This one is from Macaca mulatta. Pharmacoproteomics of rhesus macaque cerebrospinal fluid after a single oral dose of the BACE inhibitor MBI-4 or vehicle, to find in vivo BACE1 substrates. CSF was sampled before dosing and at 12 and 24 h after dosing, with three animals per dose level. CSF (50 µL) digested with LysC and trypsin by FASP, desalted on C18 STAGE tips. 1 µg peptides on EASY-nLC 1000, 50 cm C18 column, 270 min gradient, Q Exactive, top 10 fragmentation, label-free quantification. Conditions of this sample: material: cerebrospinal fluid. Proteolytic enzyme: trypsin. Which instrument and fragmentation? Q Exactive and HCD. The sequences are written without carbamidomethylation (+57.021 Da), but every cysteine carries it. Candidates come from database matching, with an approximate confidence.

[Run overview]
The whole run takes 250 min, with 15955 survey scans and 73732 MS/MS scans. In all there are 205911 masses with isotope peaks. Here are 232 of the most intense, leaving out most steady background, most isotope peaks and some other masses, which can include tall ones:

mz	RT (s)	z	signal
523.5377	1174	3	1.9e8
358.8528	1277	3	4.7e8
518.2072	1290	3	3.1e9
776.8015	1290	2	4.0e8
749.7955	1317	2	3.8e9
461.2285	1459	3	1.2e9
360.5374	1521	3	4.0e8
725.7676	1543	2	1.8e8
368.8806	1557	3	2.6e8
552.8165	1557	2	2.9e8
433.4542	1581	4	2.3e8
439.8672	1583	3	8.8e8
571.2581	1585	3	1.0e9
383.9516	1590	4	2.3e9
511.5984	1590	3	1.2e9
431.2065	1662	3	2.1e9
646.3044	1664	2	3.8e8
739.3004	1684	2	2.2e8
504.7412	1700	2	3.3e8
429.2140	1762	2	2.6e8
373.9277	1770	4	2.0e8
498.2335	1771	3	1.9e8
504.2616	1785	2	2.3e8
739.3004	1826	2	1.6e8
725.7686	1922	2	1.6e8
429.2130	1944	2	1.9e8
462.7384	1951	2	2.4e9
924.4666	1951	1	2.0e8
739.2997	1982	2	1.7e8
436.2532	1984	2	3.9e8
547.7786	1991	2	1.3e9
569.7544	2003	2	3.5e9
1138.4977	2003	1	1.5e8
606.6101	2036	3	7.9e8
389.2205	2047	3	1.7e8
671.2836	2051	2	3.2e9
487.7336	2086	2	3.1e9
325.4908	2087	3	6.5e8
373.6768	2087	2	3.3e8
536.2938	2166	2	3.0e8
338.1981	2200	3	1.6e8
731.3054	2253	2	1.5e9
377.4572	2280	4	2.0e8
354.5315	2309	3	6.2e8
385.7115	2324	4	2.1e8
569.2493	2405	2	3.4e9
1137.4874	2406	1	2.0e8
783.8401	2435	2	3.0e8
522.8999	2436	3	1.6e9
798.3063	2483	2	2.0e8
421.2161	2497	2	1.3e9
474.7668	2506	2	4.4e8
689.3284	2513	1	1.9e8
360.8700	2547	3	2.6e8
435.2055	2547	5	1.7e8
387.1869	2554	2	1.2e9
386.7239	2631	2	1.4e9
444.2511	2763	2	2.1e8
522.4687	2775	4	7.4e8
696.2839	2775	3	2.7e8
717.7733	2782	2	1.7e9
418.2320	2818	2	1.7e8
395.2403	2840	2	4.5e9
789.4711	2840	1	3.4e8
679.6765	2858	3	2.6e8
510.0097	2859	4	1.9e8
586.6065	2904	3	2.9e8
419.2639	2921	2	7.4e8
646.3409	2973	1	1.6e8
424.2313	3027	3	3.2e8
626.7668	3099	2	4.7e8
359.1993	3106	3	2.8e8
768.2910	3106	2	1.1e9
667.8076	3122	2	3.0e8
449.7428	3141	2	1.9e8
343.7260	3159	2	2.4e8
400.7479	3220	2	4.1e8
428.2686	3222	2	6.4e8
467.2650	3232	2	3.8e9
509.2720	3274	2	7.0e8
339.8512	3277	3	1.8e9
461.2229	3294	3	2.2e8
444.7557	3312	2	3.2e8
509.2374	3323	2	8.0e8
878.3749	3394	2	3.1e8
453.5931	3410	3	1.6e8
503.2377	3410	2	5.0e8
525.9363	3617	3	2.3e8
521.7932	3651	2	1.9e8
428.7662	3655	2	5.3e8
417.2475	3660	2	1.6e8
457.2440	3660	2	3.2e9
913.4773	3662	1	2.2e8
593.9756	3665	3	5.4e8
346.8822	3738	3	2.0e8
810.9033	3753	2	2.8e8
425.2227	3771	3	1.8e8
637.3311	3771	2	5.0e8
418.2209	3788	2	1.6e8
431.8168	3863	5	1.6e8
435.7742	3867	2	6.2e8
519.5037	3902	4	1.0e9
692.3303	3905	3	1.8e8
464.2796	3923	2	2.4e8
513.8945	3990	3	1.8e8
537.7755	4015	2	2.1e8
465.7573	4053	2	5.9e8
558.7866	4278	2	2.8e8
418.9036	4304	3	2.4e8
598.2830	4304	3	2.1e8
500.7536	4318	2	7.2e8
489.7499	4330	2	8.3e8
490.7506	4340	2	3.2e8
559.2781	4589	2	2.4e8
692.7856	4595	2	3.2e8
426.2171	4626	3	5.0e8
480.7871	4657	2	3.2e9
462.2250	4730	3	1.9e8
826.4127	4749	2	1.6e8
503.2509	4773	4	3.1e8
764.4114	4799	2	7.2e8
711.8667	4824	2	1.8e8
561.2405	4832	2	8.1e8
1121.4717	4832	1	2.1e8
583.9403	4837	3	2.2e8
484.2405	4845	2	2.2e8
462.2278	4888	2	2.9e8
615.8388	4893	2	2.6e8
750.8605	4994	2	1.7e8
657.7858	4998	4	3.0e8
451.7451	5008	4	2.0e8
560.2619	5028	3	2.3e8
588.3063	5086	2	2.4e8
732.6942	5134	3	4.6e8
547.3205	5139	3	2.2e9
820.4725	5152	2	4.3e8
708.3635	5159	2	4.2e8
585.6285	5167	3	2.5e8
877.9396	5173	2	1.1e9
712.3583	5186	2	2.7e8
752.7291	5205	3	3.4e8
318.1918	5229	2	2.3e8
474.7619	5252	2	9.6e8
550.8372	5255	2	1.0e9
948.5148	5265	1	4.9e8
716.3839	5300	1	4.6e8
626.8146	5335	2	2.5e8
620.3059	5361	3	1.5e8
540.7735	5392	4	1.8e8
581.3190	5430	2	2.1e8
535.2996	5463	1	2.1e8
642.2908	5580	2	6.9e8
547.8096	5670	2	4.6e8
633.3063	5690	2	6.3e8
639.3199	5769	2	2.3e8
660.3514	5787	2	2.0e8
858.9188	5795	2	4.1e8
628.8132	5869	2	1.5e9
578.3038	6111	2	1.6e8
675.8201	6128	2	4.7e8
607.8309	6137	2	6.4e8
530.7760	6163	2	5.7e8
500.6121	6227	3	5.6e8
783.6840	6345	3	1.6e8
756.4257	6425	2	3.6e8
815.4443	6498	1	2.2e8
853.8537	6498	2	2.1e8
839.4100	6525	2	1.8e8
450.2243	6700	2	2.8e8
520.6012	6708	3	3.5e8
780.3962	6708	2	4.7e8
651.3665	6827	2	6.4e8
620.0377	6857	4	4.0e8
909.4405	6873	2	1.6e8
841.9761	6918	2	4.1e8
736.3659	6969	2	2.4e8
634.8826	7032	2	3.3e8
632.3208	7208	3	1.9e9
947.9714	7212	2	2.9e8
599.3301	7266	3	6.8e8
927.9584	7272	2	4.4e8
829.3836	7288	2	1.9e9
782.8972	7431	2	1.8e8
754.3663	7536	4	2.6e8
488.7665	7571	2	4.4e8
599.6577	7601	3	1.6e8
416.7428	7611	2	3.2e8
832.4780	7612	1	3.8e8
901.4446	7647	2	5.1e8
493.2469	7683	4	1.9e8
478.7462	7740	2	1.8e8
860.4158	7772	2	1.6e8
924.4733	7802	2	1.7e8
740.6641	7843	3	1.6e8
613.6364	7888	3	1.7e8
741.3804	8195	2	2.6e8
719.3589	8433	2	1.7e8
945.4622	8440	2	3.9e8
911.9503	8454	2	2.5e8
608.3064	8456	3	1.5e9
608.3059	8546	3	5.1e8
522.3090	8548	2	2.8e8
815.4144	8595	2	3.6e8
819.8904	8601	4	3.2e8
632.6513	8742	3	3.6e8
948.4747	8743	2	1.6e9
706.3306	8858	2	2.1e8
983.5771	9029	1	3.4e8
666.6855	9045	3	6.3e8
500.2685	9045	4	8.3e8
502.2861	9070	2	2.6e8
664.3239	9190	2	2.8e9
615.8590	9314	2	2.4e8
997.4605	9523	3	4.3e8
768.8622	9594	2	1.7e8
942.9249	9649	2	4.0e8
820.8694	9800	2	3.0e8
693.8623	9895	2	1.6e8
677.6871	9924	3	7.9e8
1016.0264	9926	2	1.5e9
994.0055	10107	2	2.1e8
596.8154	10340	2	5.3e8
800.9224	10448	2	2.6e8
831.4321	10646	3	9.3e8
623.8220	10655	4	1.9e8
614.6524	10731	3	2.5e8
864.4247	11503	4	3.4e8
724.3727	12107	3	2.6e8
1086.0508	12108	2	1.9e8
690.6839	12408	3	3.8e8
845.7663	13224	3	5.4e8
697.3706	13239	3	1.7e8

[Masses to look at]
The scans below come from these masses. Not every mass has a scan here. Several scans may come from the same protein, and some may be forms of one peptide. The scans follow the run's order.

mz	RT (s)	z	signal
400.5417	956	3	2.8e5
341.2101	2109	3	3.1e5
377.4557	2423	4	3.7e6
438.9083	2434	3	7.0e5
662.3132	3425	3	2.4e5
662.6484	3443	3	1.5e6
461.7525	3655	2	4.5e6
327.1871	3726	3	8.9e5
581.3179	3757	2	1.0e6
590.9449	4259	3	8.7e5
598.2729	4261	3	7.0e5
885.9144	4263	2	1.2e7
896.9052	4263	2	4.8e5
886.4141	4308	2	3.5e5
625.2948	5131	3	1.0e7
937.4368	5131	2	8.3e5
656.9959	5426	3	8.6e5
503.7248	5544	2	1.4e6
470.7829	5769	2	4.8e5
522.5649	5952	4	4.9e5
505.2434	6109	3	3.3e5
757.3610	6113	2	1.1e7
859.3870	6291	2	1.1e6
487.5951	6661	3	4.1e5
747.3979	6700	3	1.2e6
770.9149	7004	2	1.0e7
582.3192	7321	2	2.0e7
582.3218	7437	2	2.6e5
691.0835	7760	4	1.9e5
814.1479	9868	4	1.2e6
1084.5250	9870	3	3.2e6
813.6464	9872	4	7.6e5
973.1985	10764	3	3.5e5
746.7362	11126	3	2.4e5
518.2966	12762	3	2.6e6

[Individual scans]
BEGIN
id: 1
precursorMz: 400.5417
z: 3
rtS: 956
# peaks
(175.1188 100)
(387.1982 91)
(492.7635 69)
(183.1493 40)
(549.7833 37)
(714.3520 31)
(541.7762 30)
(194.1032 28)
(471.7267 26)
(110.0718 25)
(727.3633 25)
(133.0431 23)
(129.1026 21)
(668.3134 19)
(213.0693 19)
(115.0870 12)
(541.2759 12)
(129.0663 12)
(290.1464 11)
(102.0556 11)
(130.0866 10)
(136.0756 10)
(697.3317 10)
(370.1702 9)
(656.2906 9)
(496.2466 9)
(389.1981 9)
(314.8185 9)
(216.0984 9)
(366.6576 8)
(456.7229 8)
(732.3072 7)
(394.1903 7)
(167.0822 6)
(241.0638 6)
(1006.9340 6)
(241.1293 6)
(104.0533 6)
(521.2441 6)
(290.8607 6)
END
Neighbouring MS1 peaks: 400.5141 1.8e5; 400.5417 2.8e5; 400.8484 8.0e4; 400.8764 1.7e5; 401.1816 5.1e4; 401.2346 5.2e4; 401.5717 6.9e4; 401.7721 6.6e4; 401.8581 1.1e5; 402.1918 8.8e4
Marked peaks: 175.1188 [y_1], 290.1464 [y_2], 387.1982 [y_3], 194.1032 [y_3^2+], 727.3633 [y_7], 492.7635 [y_9^2+], 549.7833 [y_10^2+], 216.0984 [b_2], 714.3520 [b_7], 370.1702 [y_3-NH3], 541.2759 [y_10-NH3^2+], 697.3317 [b_7-NH3]
Interpretation: TNTRPSGVPDR - confident, 99%
From: Ig-like domain-containing protein (EGK_02836, G7N3C5)

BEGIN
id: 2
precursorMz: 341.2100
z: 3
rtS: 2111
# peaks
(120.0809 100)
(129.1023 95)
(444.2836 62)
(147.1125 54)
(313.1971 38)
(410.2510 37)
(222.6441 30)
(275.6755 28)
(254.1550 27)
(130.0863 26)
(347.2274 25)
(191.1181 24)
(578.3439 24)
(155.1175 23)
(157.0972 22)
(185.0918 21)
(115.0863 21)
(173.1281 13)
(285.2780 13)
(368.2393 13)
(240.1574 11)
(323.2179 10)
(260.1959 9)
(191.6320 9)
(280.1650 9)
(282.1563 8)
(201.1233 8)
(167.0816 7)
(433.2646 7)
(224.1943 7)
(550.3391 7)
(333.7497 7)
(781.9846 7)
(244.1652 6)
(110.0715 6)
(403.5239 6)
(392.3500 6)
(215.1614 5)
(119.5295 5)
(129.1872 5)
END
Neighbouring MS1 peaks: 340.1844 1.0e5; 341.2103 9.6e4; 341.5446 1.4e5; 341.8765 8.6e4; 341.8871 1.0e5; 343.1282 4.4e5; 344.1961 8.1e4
Marked peaks: 147.1125 [y_1], 260.1959 [y_2], 347.2274 [y_3], 444.2836 [y_4], 222.6441 [y_4^2+], 433.2646 [y_8^2+], 157.0972 [b_2], 313.1971 [b_3], 410.2510 [b_4], 254.1550 [b_5^2+], 578.3439 [b_6], 130.0863 [y_1-NH3], 129.1023 [a_2], 167.0816 [internal PS-H2O], 173.1281 [internal SL-CO], 185.0918 [internal PS], 201.1233 [internal SL]
Interpretation: GVRPPAPSLK - confident, 99%
From: Sortilin-related receptor (SORL1, A0A1D5R0E5)

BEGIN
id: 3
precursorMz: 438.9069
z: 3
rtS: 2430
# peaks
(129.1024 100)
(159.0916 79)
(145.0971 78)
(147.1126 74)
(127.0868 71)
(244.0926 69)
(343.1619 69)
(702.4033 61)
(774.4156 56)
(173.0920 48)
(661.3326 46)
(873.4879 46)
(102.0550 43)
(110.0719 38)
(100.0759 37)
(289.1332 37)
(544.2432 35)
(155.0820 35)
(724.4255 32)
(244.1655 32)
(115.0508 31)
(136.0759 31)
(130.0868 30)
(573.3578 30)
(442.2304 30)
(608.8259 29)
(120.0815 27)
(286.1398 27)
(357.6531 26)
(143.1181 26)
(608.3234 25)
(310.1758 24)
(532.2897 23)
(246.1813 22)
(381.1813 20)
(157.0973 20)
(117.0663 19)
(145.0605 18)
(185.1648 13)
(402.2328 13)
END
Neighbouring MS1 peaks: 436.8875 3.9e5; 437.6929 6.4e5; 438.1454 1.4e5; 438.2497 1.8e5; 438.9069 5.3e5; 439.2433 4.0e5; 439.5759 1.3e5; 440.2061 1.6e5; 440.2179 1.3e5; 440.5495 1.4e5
Marked peaks: 147.1126 [y_1], 244.1655 [y_2], 532.2897 [y_4], 661.3326 [y_5], 774.4156 [y_6], 873.4879 [y_7], 608.3234 [y_11^2+], 157.0973 [b_2], 343.1619 [b_4], 442.2304 [b_5], 130.0868 [y_1-NH3], 129.1024 [a_2], 244.0926 [internal GGE], 286.1398 [internal GEV], 102.0550 [imm(E)], 608.8259 [y_11^2+ 13C]
Interpretation: VGGEVVIECKPK - confident, 99%
From: Contactin 4 (CNTN4, F7GQV0)

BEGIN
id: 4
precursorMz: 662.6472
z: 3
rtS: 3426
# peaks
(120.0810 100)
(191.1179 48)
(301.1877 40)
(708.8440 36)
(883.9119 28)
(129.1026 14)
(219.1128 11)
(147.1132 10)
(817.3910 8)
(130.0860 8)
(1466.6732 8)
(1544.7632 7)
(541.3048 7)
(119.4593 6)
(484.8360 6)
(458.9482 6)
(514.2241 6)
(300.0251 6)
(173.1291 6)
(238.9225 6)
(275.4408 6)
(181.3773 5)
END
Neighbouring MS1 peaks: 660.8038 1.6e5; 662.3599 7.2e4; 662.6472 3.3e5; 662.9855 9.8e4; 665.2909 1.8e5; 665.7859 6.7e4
Marked peaks: 147.1132 [y_1], 301.1877 [y_3], 883.9119 [y_16^2+], 219.1128 [b_2], 514.2241 [b_9^2+], 129.1026 [y_1-H2O], 130.0860 [y_1-NH3], 191.1179 [a_2], 120.0810 [imm(F)]
Interpretation: FASEEYRGSVVENSEPGK at M+1 - possible, 60%
From: Protocadherin Fat 2 (EGK_17044, G7MVN9), if the peptide is right

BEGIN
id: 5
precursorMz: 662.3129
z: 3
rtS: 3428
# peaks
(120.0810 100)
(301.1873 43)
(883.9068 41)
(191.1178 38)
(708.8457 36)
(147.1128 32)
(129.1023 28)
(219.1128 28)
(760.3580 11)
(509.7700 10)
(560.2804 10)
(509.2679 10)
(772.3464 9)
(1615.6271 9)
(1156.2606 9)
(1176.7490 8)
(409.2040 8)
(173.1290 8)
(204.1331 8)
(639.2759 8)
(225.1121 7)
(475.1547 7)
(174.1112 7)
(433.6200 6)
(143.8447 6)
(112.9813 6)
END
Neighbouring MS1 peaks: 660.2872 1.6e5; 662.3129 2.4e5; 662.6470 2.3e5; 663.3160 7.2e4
Marked peaks: 147.1128 [y_1], 204.1331 [y_2], 301.1873 [y_3], 760.3580 [y_7], 883.9068 [y_16^2+], 219.1128 [b_2], 129.1023 [y_1-H2O], 191.1178 [a_2], 120.0810 [imm(F)]
Interpretation: FASEEYRGSVVENSEPGK - probable, 90%
From: Protocadherin Fat 2 (EGK_17044, G7MVN9)

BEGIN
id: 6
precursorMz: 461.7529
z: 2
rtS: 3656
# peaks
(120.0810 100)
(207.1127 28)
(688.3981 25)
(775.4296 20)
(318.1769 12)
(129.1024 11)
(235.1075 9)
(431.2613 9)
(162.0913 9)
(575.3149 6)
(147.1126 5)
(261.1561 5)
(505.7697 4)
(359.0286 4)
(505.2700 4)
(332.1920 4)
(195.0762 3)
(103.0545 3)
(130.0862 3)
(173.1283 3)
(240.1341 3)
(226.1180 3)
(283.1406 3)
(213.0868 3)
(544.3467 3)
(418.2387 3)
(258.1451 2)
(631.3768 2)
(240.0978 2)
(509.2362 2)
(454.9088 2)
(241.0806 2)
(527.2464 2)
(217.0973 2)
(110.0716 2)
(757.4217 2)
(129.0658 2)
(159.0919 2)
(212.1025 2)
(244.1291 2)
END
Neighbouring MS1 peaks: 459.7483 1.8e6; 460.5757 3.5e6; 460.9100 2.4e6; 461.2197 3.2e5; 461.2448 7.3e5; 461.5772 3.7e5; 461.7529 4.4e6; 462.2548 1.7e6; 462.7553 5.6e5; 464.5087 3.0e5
Marked peaks: 147.1126 [y_1], 261.1561 [y_2], 318.1769 [y_3], 431.2613 [y_4], 544.3467 [y_5], 631.3768 [y_6], 688.3981 [y_7], 775.4296 [y_8], 235.1075 [b_2], 129.1024 [y_1-H2O], 130.0862 [y_1-NH3], 244.1291 [y_2-NH3], 757.4217 [y_8-H2O], 217.0973 [b_2-H2O], 207.1127 [a_2], 240.1341 [internal GSI-H2O], 258.1451 [internal GSI], 120.0810 [imm(F)]
Interpretation: FSGSILGNK - possible, 50%; else FSGSLIGNK - possible, 50%
From: Ig-like domain-containing protein (EGK_02836, G7N3C5)

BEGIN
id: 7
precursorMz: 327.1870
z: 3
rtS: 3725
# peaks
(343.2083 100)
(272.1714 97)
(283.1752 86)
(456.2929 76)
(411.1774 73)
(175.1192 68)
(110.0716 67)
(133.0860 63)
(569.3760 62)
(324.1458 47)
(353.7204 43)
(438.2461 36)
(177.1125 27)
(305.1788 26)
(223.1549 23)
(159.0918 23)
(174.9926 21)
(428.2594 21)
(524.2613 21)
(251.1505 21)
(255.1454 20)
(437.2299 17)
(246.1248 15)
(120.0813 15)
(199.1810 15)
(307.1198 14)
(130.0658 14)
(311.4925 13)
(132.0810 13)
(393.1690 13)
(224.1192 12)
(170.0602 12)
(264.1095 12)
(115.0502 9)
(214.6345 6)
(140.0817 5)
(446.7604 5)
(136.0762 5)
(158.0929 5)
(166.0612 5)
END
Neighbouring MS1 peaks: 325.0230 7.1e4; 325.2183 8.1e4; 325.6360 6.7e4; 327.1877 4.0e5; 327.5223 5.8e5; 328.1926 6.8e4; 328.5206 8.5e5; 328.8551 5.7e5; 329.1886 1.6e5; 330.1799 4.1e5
Marked peaks: 175.1192 [y_1], 272.1714 [y_2], 343.2083 [y_3], 456.2929 [y_4], 569.3760 [y_5], 353.7204 [y_6^2+], 446.7604 [y_7^2+], 411.1774 [b_3], 524.2613 [b_4], 158.0929 [y_1-NH3], 255.1454 [y_2-NH3], 438.2461 [y_7-NH3^2+], 393.1690 [b_3-H2O], 246.1248 [a_2], 223.1549 [internal HI-CO], 251.1505 [internal HI], 324.1458 [internal WH], 437.2299 [internal WHI], 110.0716 [imm(H)], 159.0918 [imm(W)]
Interpretation: SWHIIAPR - confident, 99%
From: Procollagen C-endopeptidase enhancer 1 (PCOLCE, F7GZY1)

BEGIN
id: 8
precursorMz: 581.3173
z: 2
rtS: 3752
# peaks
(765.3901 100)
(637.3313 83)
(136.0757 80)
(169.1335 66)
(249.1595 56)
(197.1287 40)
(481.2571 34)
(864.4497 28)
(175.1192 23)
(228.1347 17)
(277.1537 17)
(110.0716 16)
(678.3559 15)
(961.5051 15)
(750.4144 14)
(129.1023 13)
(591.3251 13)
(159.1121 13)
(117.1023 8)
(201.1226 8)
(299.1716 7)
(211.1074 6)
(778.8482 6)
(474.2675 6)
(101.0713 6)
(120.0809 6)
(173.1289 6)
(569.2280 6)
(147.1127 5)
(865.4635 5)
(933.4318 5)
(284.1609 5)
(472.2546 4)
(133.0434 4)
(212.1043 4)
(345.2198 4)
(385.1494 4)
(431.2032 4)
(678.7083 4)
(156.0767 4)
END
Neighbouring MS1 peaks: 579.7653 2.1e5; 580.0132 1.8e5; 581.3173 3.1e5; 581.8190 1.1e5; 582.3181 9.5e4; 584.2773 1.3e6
Marked peaks: 175.1192 [y_1], 591.3251 [y_5], 678.3559 [y_6], 765.3901 [y_7], 864.4497 [y_8], 961.5051 [y_9], 481.2571 [y_9^2+], 201.1226 [b_2], 472.2546 [y_9-H2O^2+], 173.1289 [a_2], 169.1335 [internal PV-CO], 197.1287 [internal PV], 284.1609 [internal SPV], 136.0757 [imm(Y)]
Interpretation: LSPVSSGPVYR - confident, 99%
From: Protocadherin Fat 2 (EGK_17044, G7MVN9)

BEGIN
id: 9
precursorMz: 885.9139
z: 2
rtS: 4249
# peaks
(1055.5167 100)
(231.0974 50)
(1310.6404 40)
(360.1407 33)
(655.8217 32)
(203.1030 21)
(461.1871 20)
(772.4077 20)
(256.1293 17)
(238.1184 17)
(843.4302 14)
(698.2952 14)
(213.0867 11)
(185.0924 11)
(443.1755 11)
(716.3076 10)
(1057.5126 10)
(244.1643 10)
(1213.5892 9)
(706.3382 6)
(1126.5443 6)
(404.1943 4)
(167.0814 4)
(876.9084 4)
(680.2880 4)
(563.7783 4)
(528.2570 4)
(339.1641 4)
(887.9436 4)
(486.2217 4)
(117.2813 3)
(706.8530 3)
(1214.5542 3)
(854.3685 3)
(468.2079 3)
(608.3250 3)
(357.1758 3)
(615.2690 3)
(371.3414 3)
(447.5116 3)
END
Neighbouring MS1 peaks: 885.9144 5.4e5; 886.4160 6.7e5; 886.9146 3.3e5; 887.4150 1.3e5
Marked peaks: 244.1643 [y_2], 404.1943 [y_3], 772.4077 [y_7], 843.4302 [y_8], 1055.5167 [y_10], 528.2570 [y_10^2+], 1126.5443 [y_11], 563.7783 [y_11^2+], 1213.5892 [y_12], 1310.6404 [y_13], 655.8217 [y_13^2+], 706.3382 [y_14^2+], 231.0974 [b_2], 360.1407 [b_3], 461.1871 [b_4], 716.3076 [b_7], 213.0867 [b_2-H2O], 443.1755 [b_4-H2O], 698.2952 [b_7-H2O], 203.1030 [a_2], 876.9084 [precursor-H2O^2+], 167.0814 [internal PS-H2O], 185.0924 [internal PS], 238.1184 [internal PSA-H2O], 256.1293 [internal PSA], 357.1758 [internal TPSA], 468.2079 [internal PSAPD]
Interpretation: TEETPSAPDAPAVTCPK - confident, 99%
From: Procollagen C-endopeptidase enhancer 1 (PCOLCE, F7GZY1)

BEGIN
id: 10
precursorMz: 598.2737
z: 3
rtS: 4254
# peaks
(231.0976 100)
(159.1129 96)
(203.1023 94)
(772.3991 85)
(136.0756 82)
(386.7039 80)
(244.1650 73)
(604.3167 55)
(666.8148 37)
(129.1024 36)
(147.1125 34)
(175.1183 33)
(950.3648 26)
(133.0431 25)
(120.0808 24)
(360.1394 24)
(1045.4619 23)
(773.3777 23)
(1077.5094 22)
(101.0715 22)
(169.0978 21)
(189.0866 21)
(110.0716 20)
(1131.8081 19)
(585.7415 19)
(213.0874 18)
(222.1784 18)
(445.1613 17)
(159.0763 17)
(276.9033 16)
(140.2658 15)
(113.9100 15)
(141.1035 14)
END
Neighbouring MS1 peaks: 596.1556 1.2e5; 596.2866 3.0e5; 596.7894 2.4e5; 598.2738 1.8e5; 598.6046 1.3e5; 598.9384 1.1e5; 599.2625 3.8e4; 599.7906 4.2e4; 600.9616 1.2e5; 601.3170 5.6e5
Against scan 9, this peptide measures about 21.99 Da heavier. The peaks in common include scan 9's b_2, b_3, y_2 and y_7. Moved by the same mass, divided by the ion's charge: scan 9's y_10 to 1077.5094, y_13^2+ to 666.8148.
Marked peaks: 147.1125 [y_1], 244.1650 [y_2], 604.3167 [y_5], 772.3991 [y_7], 386.7039 [y_7^2+], 1077.5094 [y_10], 666.8148 [y_13^2+], 231.0976 [b_2], 360.1394 [b_3], 950.3648 [b_9], 129.1024 [y_1-H2O], 213.0874 [b_2-H2O], 203.1023 [a_2], 141.1035 [internal AP-CO], 159.0763 [internal SA], 169.0978 [internal AP], 133.0431 [imm(C(cam))]
Interpretation: TEETPSAPDAPAVTCPK plus a sodium ion in place of a proton (+21.982 Da), site not determined - probable, 90%
From: Procollagen C-endopeptidase enhancer 1 (PCOLCE, F7GZY1)

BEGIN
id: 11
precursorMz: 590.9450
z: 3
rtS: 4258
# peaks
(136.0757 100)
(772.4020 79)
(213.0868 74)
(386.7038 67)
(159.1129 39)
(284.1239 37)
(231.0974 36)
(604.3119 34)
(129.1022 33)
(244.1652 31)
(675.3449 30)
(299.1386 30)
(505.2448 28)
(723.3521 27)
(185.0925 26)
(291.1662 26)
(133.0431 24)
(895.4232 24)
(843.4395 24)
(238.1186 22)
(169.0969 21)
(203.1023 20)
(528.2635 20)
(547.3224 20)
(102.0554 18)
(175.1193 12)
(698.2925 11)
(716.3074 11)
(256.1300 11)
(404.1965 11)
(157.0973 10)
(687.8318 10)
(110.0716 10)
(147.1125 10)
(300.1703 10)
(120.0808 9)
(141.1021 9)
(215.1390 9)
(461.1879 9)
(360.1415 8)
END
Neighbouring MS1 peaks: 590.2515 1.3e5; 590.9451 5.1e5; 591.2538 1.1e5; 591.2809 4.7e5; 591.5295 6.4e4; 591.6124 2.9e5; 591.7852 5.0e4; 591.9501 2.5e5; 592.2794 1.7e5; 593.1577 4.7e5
The same neutral mass as scan 9, at another charge and at about the same time. Recurring here: that scan's b_3, b_4, b_7, y_2, y_3, y_7, y_8 and y_10^2+.
Marked peaks: 147.1125 [y_1], 244.1652 [y_2], 404.1965 [y_3], 505.2448 [y_4], 604.3119 [y_5], 675.3449 [y_6], 772.4020 [y_7], 386.7038 [y_7^2+], 843.4395 [y_8], 528.2635 [y_10^2+], 231.0974 [b_2], 360.1415 [b_3], 461.1879 [b_4], 716.3074 [b_7], 129.1022 [y_1-H2O], 213.0868 [b_2-H2O], 698.2925 [b_7-H2O], 203.1023 [a_2], 141.1021 [internal AP-CO], 157.0973 [internal PS-CO], 169.0969 [internal AP], 185.0925 [internal PS], 238.1186 [internal PSA-H2O], 256.1300 [internal PSA], 284.1239 [internal APD], 102.0554 [imm(E)], 133.0431 [imm(C(cam))]
Interpretation: TEETPSAPDAPAVTCPK - confident, 99%
From: Procollagen C-endopeptidase enhancer 1 (PCOLCE, F7GZY1)

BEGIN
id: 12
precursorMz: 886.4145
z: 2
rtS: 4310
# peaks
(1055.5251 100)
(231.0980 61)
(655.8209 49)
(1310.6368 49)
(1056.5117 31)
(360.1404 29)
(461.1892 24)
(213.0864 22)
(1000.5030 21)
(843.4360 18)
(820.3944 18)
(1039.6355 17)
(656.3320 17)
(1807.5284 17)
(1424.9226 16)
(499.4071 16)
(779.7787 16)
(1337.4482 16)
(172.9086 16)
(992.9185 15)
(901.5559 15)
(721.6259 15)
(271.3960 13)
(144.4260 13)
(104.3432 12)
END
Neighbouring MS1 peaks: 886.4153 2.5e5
Marked peaks: 843.4360 [y_8], 1055.5251 [y_10], 1310.6368 [y_13], 655.8209 [y_13^2+], 231.0980 [b_2], 360.1404 [b_3], 461.1892 [b_4], 213.0864 [b_2-H2O]
Interpretation: TEETPSAPDAPAVTCPK at M+1 - probable, 90%
From: Procollagen C-endopeptidase enhancer 1 (PCOLCE, F7GZY1)

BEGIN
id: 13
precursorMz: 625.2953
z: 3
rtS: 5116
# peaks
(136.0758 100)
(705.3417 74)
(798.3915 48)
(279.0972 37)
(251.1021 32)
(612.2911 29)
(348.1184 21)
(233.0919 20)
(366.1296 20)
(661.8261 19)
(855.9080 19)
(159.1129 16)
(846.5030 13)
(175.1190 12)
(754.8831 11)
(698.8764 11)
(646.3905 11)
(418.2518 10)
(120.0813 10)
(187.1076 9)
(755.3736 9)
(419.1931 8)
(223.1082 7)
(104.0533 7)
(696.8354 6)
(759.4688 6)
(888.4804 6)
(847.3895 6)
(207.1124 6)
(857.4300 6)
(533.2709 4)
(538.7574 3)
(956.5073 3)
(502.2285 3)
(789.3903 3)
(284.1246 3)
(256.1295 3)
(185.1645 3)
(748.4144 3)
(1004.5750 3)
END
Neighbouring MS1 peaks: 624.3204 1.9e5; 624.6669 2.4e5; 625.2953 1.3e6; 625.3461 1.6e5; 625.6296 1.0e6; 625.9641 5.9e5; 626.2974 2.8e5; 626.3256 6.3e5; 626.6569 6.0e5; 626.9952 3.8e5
Marked peaks: 175.1190 [y_1], 418.2518 [y_3], 538.7574 [y_10^2+], 612.2911 [y_11^2+], 661.8261 [y_12^2+], 705.3417 [y_13^2+], 754.8831 [y_14^2+], 798.3915 [y_15^2+], 855.9080 [y_16^2+], 279.0972 [b_2], 366.1296 [b_3], 696.8354 [y_13-NH3^2+], 789.3903 [y_15-H2O^2+], 847.3895 [y_16-NH3^2+], 348.1184 [b_3-H2O], 251.1021 [a_2], 159.1129 [internal SV-CO], 187.1076 [internal SV], 120.0813 [imm(F)], 136.0758 [imm(Y)]
Interpretation: YDSVSVFNGAVSDDSRR - confident, 99%
From: Procollagen C-endopeptidase enhancer 1 (PCOLCE, F7GZY1)

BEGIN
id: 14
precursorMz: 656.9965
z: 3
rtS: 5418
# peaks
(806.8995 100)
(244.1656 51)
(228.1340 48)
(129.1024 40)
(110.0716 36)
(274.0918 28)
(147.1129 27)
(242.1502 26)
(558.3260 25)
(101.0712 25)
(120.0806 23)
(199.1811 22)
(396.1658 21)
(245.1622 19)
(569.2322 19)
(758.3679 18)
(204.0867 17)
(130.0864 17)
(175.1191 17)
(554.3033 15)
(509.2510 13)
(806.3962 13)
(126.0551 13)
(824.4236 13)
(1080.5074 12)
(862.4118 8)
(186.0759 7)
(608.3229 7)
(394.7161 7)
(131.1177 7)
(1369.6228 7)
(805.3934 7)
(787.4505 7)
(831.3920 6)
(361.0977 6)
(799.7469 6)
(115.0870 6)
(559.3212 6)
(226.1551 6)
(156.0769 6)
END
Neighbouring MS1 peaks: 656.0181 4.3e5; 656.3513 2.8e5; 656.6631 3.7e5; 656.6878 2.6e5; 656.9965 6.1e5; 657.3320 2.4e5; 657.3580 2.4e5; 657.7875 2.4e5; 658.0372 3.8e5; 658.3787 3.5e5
Marked peaks: 147.1129 [y_1], 244.1656 [y_2], 758.3679 [y_14^2+], 806.8995 [y_15^2+], 228.1340 [b_3], 129.1024 [y_1-H2O], 130.0864 [y_1-NH3], 226.1551 [y_2-H2O], 862.4118 [y_16-NH3^2+], 101.0712 [imm(Q)]
Interpretation: GGLQPPDSKDADTPMTLPK at M+1 - probable, 90%
From: Amyloid beta precursor like protein 1 (EGK_10503, G7NM72)

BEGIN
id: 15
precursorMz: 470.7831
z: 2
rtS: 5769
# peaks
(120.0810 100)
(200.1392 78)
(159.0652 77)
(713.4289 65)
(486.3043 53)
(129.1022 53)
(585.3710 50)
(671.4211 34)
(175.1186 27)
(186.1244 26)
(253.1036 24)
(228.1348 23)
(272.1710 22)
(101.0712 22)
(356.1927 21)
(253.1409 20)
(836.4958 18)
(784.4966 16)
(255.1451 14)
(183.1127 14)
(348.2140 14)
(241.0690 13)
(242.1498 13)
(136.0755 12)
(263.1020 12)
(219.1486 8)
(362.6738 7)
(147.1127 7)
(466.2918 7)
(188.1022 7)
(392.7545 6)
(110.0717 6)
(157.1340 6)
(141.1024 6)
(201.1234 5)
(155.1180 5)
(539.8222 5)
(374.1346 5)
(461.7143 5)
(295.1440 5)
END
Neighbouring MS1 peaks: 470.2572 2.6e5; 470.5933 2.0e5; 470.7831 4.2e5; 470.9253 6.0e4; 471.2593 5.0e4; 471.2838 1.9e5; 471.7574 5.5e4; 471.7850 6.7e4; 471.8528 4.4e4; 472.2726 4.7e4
Marked peaks: 175.1186 [y_1], 272.1710 [y_2], 585.3710 [y_5], 713.4289 [y_6], 228.1348 [b_2], 356.1927 [b_3], 255.1451 [y_2-NH3], 348.2140 [y_6-H2O^2+], 200.1392 [a_2], 101.0712 [imm(Q)]
Interpretation: NLQLSLPR - possible, 55%
From: Sortilin-related receptor (SORL1, A0A1D5R0E5), if the peptide is right

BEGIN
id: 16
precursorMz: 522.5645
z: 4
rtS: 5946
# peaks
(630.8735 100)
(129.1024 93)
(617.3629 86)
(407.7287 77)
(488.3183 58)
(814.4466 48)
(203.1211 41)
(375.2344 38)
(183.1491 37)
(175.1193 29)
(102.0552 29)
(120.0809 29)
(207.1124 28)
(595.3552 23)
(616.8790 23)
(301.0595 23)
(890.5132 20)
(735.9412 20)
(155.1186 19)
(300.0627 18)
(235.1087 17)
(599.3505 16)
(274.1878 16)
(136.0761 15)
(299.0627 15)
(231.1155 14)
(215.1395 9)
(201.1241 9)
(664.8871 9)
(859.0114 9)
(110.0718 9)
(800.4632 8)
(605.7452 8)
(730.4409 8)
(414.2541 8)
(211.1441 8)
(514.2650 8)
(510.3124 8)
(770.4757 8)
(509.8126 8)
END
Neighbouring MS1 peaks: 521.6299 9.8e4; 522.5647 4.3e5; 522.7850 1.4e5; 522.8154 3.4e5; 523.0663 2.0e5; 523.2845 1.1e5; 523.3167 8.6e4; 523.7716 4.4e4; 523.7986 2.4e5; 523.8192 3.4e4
Marked peaks: 175.1193 [y_1], 274.1878 [y_2], 375.2344 [y_3], 488.3183 [y_4], 617.3629 [y_5], 730.4409 [y_6], 414.2541 [y_7^2+], 859.0114 [y_15^2+], 595.3552 [b_10^2+], 630.8735 [b_11^2+], 735.9412 [b_13^2+], 800.4632 [b_14^2+], 599.3505 [y_5-H2O], 215.1395 [a_2], 183.1491 [internal PL-CO], 201.1241 [internal TV], 211.1441 [internal PL], 102.0552 [imm(E)]
Interpretation: LEKPLQVRPQAPLELTVR - confident, 99%
From: Protocadherin Fat 2 (EGK_17044, G7MVN9)

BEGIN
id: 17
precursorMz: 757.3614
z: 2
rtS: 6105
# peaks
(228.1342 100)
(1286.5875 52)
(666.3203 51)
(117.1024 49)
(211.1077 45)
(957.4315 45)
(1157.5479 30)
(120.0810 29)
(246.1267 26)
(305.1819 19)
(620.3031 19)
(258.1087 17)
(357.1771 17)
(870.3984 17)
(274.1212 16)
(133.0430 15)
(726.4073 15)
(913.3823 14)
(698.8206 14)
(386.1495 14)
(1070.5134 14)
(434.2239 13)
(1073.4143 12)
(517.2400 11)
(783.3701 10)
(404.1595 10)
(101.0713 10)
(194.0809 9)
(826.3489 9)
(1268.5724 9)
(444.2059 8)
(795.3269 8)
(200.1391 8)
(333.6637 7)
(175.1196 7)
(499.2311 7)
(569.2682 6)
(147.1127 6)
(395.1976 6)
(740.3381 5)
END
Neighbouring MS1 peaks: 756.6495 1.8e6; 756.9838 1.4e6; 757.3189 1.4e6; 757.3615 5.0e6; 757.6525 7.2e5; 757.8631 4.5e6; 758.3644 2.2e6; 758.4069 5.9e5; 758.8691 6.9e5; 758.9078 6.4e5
Marked peaks: 147.1127 [y_1], 305.1819 [y_3], 434.2239 [y_4], 620.3031 [y_5], 783.3701 [y_6], 870.3984 [y_7], 957.4315 [y_8], 1070.5134 [y_9], 1157.5479 [y_10], 1286.5875 [y_11], 228.1342 [b_2], 357.1771 [b_3], 444.2059 [b_4], 1268.5724 [y_11-H2O], 698.8206 [y_12-H2O^2+], 211.1077 [b_2-NH3], 200.1391 [a_2], 258.1087 [internal QE], 101.0713 [imm(Q)]
Interpretation: VQESLSSYWESAK - confident, 99%
From: Apolipoprotein C-II (APOC2, A0A5F8ALU5)

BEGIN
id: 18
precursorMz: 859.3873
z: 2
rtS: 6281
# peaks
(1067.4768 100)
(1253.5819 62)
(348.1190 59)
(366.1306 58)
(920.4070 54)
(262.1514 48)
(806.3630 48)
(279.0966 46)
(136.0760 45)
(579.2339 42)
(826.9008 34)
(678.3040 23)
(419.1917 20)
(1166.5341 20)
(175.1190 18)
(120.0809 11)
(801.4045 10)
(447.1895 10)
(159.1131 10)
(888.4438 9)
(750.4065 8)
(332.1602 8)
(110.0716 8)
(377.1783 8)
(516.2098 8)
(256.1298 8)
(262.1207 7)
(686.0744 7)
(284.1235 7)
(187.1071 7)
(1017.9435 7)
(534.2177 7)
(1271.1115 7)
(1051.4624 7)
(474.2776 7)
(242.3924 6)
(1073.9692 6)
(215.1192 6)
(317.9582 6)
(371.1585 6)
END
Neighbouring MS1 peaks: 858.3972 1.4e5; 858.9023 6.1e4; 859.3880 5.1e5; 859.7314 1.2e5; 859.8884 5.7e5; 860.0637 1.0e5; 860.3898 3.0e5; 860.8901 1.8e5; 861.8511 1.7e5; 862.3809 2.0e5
Against scan 13, the neutral mass is about 156.10 Da lighter. Recurring here: scan 13's b_2, b_3 and y_1. Shifted by that mass: that scan's y_3 to 262.1514 (y_2 here).
Marked peaks: 175.1190 [y_1], 262.1514 [y_2], 377.1783 [y_3], 579.2339 [y_5], 678.3040 [y_6], 806.3630 [y_8], 920.4070 [y_9], 1067.4768 [y_10], 1166.5341 [y_11], 1253.5819 [y_12], 279.0966 [b_2], 366.1306 [b_3], 348.1190 [b_3-H2O], 447.1895 [b_4-H2O], 534.2177 [b_5-H2O], 159.1131 [internal SV-CO], 187.1071 [internal SV], 262.1207 [internal FN], 120.0809 [imm(F)], 136.0760 [imm(Y)]
Interpretation: YDSVSVFNGAVSDDSR - confident, 99%
From: Procollagen C-endopeptidase enhancer 1 (PCOLCE, F7GZY1)

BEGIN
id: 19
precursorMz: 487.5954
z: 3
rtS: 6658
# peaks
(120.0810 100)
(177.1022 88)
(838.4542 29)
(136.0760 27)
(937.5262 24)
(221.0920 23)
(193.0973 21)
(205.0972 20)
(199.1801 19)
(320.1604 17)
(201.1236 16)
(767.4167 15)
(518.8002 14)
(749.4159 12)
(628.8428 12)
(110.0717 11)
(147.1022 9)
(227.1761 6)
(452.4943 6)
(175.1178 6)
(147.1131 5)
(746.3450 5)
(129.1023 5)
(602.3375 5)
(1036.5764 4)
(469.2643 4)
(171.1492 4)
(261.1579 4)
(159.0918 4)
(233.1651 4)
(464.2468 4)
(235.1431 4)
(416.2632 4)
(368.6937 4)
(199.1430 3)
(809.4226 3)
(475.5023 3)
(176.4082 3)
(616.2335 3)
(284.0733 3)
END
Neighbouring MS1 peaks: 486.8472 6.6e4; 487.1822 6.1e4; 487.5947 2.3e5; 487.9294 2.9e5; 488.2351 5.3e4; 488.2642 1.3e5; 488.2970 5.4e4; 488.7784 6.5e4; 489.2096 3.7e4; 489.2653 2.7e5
Marked peaks: 147.1131 [y_1], 464.2468 [y_4], 767.4167 [y_6], 838.4542 [y_7], 937.5262 [y_8], 469.2643 [y_8^2+], 1036.5764 [y_9], 518.8002 [y_9^2+], 628.8428 [y_11^2+], 205.0972 [b_2], 129.1023 [y_1-H2O], 177.1022 [a_2], 171.1492 [internal VV-CO], 193.0973 [internal GY-CO], 199.1430 [internal VV], 221.0920 [internal GY], 320.1604 [internal GYV], 120.0810 [imm(F)], 136.0760 [imm(Y)]
Interpretation: GFGYVVAFRPYGK - confident, 99%
From: Contactin 4 (CNTN4, F7GQV0)

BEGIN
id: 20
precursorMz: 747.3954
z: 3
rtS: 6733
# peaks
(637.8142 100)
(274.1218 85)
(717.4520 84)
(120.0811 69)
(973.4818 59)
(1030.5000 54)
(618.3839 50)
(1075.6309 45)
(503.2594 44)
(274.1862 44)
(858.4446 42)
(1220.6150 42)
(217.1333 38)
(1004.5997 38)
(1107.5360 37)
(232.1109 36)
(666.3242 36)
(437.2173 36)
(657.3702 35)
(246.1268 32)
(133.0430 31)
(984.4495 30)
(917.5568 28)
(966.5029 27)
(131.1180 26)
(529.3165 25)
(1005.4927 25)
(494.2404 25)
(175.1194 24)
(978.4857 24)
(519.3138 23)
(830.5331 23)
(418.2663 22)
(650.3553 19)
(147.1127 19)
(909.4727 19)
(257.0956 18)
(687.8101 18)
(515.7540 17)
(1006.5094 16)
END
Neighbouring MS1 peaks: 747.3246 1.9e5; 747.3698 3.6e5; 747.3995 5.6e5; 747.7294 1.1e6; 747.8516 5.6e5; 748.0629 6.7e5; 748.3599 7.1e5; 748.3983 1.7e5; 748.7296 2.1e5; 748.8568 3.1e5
Marked peaks: 147.1127 [y_1], 418.2663 [y_4], 519.3138 [y_5], 618.3839 [y_6], 717.4520 [y_7], 830.5331 [y_8], 917.5568 [y_9], 1004.5997 [y_10], 1075.6309 [y_11], 529.3165 [b_5], 657.3702 [b_6], 858.4446 [b_8], 503.2594 [b_9^2+], 120.0811 [imm(F)], 133.0430 [imm(C(cam))]
Interpretation: RTGTLQSNFCASSLVVTATVK - confident, 99%
From: Procollagen C-endopeptidase enhancer 1 (PCOLCE, F7GZY1)

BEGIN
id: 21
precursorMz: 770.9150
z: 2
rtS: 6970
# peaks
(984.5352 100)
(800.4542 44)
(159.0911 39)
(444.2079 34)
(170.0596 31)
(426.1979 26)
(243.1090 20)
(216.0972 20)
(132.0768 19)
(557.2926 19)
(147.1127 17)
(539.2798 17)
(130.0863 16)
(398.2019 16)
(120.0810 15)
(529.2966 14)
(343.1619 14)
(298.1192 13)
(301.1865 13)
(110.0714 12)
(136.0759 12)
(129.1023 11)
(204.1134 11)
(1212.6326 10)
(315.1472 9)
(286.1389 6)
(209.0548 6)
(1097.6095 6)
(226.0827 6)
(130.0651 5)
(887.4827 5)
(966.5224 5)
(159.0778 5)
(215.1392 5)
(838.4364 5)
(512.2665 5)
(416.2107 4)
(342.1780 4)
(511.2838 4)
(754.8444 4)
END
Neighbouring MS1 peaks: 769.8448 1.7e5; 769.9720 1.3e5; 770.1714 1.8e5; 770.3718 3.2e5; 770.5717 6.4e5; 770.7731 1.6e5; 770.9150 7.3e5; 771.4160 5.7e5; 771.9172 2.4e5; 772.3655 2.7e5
Marked peaks: 147.1127 [y_1], 800.4542 [y_8], 887.4827 [y_9], 984.5352 [y_10], 1097.6095 [y_11], 1212.6326 [y_12], 159.0778 [b_2], 216.0972 [b_3], 444.2079 [b_5], 557.2926 [b_6], 838.4364 [b_9], 129.1023 [y_1-H2O], 130.0863 [y_1-NH3], 966.5224 [y_10-H2O], 426.1979 [b_5-H2O], 539.2798 [b_6-H2O], 416.2107 [a_5], 529.2966 [a_6], 286.1389 [internal GLD], 343.1619 [internal GGLD]
Interpretation: TGGLDLPSPPTGTSLK - confident, 99%
From: Procollagen C-endopeptidase enhancer 1 (PCOLCE, F7GZY1)

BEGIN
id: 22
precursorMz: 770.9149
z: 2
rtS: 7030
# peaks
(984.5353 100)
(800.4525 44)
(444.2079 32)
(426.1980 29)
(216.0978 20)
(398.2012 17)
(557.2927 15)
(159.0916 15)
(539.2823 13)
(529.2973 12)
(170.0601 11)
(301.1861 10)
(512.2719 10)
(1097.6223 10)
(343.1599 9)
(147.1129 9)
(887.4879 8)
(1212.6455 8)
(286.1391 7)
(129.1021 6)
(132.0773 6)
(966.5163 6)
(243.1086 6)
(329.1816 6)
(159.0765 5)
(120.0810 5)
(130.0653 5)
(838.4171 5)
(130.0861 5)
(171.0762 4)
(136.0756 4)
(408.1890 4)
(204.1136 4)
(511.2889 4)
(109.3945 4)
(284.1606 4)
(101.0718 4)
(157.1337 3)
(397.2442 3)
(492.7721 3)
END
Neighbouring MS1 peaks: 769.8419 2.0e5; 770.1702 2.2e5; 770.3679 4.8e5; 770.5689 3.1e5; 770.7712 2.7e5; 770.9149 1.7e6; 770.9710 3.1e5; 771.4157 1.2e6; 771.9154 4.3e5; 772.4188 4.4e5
Same precursor as scan 21. Shared peaks include scan 21's b_5, b_6, y_1, y_8, y_9, y_10, y_11 and y_12.
Marked peaks: 147.1129 [y_1], 800.4525 [y_8], 887.4879 [y_9], 984.5353 [y_10], 492.7721 [y_10^2+], 1097.6223 [y_11], 1212.6455 [y_12], 159.0765 [b_2], 216.0978 [b_3], 329.1816 [b_4], 444.2079 [b_5], 557.2927 [b_6], 129.1021 [y_1-H2O], 130.0861 [y_1-NH3], 966.5163 [y_10-H2O], 426.1980 [b_5-H2O], 539.2823 [b_6-H2O], 301.1861 [a_4], 529.2973 [a_6], 286.1391 [internal GLD], 343.1599 [internal GGLD]
Interpretation: TGGLDLPSPPTGTSLK - confident, 99%
From: Procollagen C-endopeptidase enhancer 1 (PCOLCE, F7GZY1)

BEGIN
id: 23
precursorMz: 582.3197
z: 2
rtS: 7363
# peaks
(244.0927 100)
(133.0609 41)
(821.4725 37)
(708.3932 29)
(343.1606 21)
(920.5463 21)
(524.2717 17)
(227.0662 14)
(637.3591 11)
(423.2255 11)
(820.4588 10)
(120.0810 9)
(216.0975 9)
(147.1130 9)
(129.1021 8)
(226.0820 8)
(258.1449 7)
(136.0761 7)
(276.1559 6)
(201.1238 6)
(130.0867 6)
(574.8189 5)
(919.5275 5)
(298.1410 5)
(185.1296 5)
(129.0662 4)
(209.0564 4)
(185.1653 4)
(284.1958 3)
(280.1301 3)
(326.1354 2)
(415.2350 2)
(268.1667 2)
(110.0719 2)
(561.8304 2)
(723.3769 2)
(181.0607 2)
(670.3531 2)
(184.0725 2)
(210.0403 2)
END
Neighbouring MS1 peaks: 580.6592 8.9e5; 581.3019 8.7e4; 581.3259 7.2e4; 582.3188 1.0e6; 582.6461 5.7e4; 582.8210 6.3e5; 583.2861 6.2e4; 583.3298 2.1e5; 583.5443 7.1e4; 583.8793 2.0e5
Marked peaks: 147.1130 [y_1], 276.1559 [y_2], 423.2255 [y_3], 524.2717 [y_4], 637.3591 [y_5], 708.3932 [y_6], 821.4725 [y_7], 920.5463 [y_8], 244.0927 [b_2], 343.1606 [b_3], 129.1021 [y_1-H2O], 130.0867 [y_1-NH3], 258.1449 [y_2-H2O], 226.0820 [b_2-H2O], 227.0662 [b_2-NH3], 326.1354 [b_3-NH3], 216.0975 [a_2], 185.1296 [internal IA], 284.1958 [internal VIA], 120.0810 [imm(F)]
Interpretation: DQVIALTFEK - confident, 99%
From: Procollagen C-endopeptidase enhancer 1 (PCOLCE, F7GZY1)

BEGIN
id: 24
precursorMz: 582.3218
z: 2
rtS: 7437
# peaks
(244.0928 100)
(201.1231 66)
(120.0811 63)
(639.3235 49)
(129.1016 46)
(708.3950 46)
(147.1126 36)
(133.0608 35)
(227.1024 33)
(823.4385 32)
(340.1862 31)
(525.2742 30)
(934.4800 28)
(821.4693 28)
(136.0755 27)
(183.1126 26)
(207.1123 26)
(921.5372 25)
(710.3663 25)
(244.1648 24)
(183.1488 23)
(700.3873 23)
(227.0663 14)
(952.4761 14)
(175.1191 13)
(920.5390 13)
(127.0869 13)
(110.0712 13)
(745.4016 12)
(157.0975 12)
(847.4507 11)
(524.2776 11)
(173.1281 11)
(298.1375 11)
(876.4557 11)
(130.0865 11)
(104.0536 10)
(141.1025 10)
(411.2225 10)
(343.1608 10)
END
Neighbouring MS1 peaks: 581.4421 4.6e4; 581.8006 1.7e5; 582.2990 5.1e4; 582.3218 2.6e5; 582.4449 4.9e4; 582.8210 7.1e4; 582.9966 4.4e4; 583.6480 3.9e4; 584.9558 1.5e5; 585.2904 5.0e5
The same precursor as scan 23. The peaks in common include scan 23's b_2, b_3, y_1, y_4, y_6, y_7 and y_8.
Marked peaks: 147.1126 [y_1], 524.2776 [y_4], 708.3950 [y_6], 821.4693 [y_7], 920.5390 [y_8], 244.0928 [b_2], 343.1608 [b_3], 129.1016 [y_1-H2O], 130.0865 [y_1-NH3], 227.0663 [b_2-NH3], 120.0811 [imm(F)]
Interpretation: DQVIALTFEK - confident, 98%
From: Procollagen C-endopeptidase enhancer 1 (PCOLCE, F7GZY1)

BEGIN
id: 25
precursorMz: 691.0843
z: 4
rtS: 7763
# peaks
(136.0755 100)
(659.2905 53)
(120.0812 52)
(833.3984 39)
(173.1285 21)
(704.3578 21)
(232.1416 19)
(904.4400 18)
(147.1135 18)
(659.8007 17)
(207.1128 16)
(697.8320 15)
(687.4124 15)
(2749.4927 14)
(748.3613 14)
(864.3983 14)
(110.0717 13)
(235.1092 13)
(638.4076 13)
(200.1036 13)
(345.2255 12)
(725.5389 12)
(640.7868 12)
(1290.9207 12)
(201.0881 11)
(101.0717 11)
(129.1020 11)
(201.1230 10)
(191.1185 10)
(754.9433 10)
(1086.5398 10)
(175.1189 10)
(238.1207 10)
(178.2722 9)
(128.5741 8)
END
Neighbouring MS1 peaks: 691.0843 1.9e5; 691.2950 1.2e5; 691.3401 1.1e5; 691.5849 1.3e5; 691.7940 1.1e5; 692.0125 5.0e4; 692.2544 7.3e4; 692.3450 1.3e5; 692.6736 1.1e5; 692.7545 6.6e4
Marked peaks: 175.1189 [y_1], 232.1416 [y_2], 345.2255 [y_3], 704.3578 [y_6], 833.3984 [y_7], 904.4400 [y_8], 864.3983 [y_15^2+], 640.7868 [b_11^2+], 1086.5398 [y_10-H2O], 173.1285 [internal SL-CO], 201.0881 [internal AE], 201.1230 [internal SL], 101.0717 [imm(Q)], 110.0717 [imm(H)], 136.0755 [imm(Y)]
Interpretation: IHATDRDPQDMLTYSLAEEETLGR - probable, 90%
From: Protocadherin Fat 2 (EGK_17044, G7MVN9)

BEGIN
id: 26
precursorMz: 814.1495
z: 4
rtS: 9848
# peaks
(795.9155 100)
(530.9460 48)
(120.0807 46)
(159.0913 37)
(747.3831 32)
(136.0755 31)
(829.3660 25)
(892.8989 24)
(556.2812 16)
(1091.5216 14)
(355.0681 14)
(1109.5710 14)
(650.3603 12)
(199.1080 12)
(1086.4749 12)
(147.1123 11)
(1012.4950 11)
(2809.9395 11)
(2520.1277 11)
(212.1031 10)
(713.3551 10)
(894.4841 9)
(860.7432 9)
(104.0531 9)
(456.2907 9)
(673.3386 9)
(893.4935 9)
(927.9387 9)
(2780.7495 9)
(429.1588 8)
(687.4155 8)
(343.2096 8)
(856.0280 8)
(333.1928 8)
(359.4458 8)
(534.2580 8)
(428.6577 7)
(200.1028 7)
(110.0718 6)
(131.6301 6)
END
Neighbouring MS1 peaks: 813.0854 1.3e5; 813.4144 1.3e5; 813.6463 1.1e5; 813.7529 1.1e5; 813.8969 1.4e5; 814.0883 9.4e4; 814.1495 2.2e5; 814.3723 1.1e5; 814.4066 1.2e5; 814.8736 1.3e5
Marked peaks: 343.2096 [y_3], 456.2907 [y_4], 747.3831 [y_13^2+], 795.9155 [y_14^2+], 530.9460 [y_14^3+], 1091.5216 [y_19^2+], 200.1028 [b_2], 673.3386 [b_7], 199.1080 [internal TP], 212.1031 [internal PN], 429.1588 [internal PESD], 110.0718 [imm(H)], 136.0755 [imm(Y)], 159.0913 [imm(W)]
Interpretation: AQGTLTTPNWPESDYPPGISCSWHIIAPR at M+2 - probable, 85%
From: Procollagen C-endopeptidase enhancer 1 (PCOLCE, F7GZY1)

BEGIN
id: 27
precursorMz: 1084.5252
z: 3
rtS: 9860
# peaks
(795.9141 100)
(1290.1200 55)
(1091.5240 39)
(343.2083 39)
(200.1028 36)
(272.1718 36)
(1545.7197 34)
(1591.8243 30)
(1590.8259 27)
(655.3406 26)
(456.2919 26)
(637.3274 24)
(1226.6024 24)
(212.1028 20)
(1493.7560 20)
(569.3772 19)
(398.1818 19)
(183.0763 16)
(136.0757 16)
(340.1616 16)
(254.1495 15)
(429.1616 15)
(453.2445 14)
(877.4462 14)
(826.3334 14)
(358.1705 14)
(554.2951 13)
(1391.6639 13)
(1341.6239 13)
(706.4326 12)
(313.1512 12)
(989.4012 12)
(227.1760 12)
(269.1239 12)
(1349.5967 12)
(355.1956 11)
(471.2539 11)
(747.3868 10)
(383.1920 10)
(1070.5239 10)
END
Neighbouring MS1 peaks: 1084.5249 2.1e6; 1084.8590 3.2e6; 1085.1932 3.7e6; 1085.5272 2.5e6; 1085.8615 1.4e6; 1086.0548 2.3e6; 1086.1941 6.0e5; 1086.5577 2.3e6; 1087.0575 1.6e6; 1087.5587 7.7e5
Against scan 7, the neutral mass is about 2272.01 Da heavier. The peaks in common include that scan's y_2, y_3, y_4 and y_5.
Marked peaks: 272.1718 [y_2], 343.2083 [y_3], 456.2919 [y_4], 569.3772 [y_5], 706.4326 [y_6], 1226.6024 [y_10], 1493.7560 [y_13], 747.3868 [y_13^2+], 1590.8259 [y_14], 795.9141 [y_14^2+], 877.4462 [y_15^2+], 1091.5240 [y_19^2+], 1290.1200 [y_22^2+], 200.1028 [b_2], 358.1705 [b_4], 471.2539 [b_5], 1070.5239 [b_10], 183.0763 [b_2-NH3], 340.1616 [b_4-H2O], 453.2445 [b_5-H2O], 554.2951 [b_6-H2O], 655.3406 [b_7-H2O], 212.1028 [internal PN], 227.1760 [internal II], 313.1512 [internal TPN], 355.1956 [internal PGIS], 398.1818 [internal PNW], 429.1616 [internal PESD], 136.0757 [imm(Y)], 1591.8243 [y_14 13C]
Interpretation: AQGTLTTPNWPESDYPPGISCSWHIIAPR - confident, 99%
From: Procollagen C-endopeptidase enhancer 1 (PCOLCE, F7GZY1)

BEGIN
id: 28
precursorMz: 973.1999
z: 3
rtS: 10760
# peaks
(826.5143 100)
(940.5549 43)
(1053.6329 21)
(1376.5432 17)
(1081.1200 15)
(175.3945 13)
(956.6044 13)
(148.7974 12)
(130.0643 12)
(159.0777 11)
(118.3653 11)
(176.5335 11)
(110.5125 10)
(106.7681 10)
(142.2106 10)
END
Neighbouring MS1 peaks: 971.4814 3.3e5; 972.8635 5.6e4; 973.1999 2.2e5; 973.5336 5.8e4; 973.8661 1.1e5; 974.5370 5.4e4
Marked peaks: 826.5143 [y_8], 940.5549 [y_9], 1053.6329 [y_10], 159.0777 [b_2]
Interpretation: TGNADEAVTIHPITGSISVLNPALLGLSR at M+1 - possible, 60%
From: Protocadherin Fat 2 (EGK_17044, G7MVN9), if the peptide is right

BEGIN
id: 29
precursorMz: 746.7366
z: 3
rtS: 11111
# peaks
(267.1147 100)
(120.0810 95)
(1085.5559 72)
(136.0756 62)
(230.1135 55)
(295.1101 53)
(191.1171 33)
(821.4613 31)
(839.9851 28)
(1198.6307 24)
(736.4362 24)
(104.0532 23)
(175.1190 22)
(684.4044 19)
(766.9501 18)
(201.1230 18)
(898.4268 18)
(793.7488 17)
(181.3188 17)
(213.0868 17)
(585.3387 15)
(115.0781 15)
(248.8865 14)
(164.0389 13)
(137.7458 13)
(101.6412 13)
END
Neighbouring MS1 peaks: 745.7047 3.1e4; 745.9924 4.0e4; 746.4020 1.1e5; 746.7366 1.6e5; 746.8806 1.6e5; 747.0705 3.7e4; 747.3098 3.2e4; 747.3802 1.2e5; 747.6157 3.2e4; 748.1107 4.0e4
Marked peaks: 175.1190 [y_1], 585.3387 [y_5], 684.4044 [y_6], 821.4613 [y_7], 839.9851 [y_16^2+], 201.1230 [b_2], 120.0810 [imm(F)]
Interpretation: ISEGDGFGSLAALVVHVEPALR at M+1 - probable, 90%
From: Protocadherin Fat 2 (EGK_17044, G7MVN9)

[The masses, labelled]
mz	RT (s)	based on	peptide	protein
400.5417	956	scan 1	TNTRPSGVPDR	Ig-like domain-containing protein (G7N3C5)
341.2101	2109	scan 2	GVRPPAPSLK	SORL1
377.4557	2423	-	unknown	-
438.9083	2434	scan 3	VGGEVVIECKPK	CNTN4
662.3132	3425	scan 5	FASEEYRGSVVENSEPGK	Protocadherin Fat 2 (G7MVN9)
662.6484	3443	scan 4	FASEEYRGSVVENSEPGK at M+1 (uncertain)	Protocadherin Fat 2 (G7MVN9), if the peptide is right
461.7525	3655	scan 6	FSGSILGNK (I or L uncertain)	Ig-like domain-containing protein (G7N3C5)
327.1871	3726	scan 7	SWHIIAPR	PCOLCE
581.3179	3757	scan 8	LSPVSSGPVYR	Protocadherin Fat 2 (G7MVN9)
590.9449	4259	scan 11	TEETPSAPDAPAVTCPK	PCOLCE
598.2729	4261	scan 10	TEETPSAPDAPAVTCPK plus a sodium ion in place of a proton (+21.982 Da), site not determined	PCOLCE
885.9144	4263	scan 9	TEETPSAPDAPAVTCPK	PCOLCE
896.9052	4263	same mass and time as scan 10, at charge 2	TEETPSAPDAPAVTCPK with a sodium ion in place of a proton (+21.982 Da); the site is not settled	PCOLCE
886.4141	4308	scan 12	TEETPSAPDAPAVTCPK at M+1	PCOLCE
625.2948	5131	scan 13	YDSVSVFNGAVSDDSRR	PCOLCE
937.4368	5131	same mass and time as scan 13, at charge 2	YDSVSVFNGAVSDDSRR	PCOLCE
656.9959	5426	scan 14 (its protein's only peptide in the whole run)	GGLQPPDSKDADTPMTLPK at M+1	Amyloid beta precursor like protein 1 (G7NM72) (rests on one peptide)
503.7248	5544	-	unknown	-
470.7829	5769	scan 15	NLQLSLPR (uncertain)	SORL1, if the peptide is right
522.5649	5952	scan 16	LEKPLQVRPQAPLELTVR	Protocadherin Fat 2 (G7MVN9)
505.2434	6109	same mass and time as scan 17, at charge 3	VQESLSSYWESAK	APOC2
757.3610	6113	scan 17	VQESLSSYWESAK	APOC2
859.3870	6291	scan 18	YDSVSVFNGAVSDDSR	PCOLCE
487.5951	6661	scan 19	GFGYVVAFRPYGK	CNTN4
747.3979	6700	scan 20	RTGTLQSNFCASSLVVTATVK	PCOLCE
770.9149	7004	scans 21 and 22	TGGLDLPSPPTGTSLK	PCOLCE
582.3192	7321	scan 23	DQVIALTFEK	PCOLCE
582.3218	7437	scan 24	DQVIALTFEK	PCOLCE
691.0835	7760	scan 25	IHATDRDPQDMLTYSLAEEETLGR	Protocadherin Fat 2 (G7MVN9)
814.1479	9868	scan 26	AQGTLTTPNWPESDYPPGISCSWHIIAPR at M+2	PCOLCE
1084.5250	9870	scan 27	AQGTLTTPNWPESDYPPGISCSWHIIAPR	PCOLCE
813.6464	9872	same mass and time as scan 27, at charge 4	AQGTLTTPNWPESDYPPGISCSWHIIAPR	PCOLCE
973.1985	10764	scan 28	TGNADEAVTIHPITGSISVLNPALLGLSR at M+1 (uncertain)	Protocadherin Fat 2 (G7MVN9), if the peptide is right
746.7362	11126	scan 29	ISEGDGFGSLAALVVHVEPALR at M+1	Protocadherin Fat 2 (G7MVN9)
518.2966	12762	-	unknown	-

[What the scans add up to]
- Scans 1 and 6: 2 peptides of Ig-like domain-containing protein (EGK_02836, G7N3C5). These scans cover residues 77-96 of its 123 residues.
- Scans 3 and 19: 2 peptides of Contactin 4 (CNTN4, F7GQV0). These scans cover residues 421-432 and 732-744 of its 1029 residues.
- Scans 5, 8, 16, 25 and 29: 5 peptides of Protocadherin Fat 2 (EGK_17044, G7MVN9). These scans cover residues 230-251, 1255-1265, 2906-2923, 3171-3188 and 3553-3576 of its 4349 residues. Scans 4 and 28 may belong here too.
- Scans 7, 9, 10, 11, 12, 13, 18, 20, 21, 22, 23, 24, 26 and 27: 8 peptides of Procollagen C-endopeptidase enhancer 1 (PCOLCE, F7GZY1). These scans cover residues 235-273, 284-300, 375-391, 395-415 and 437-452 of its 520 residues.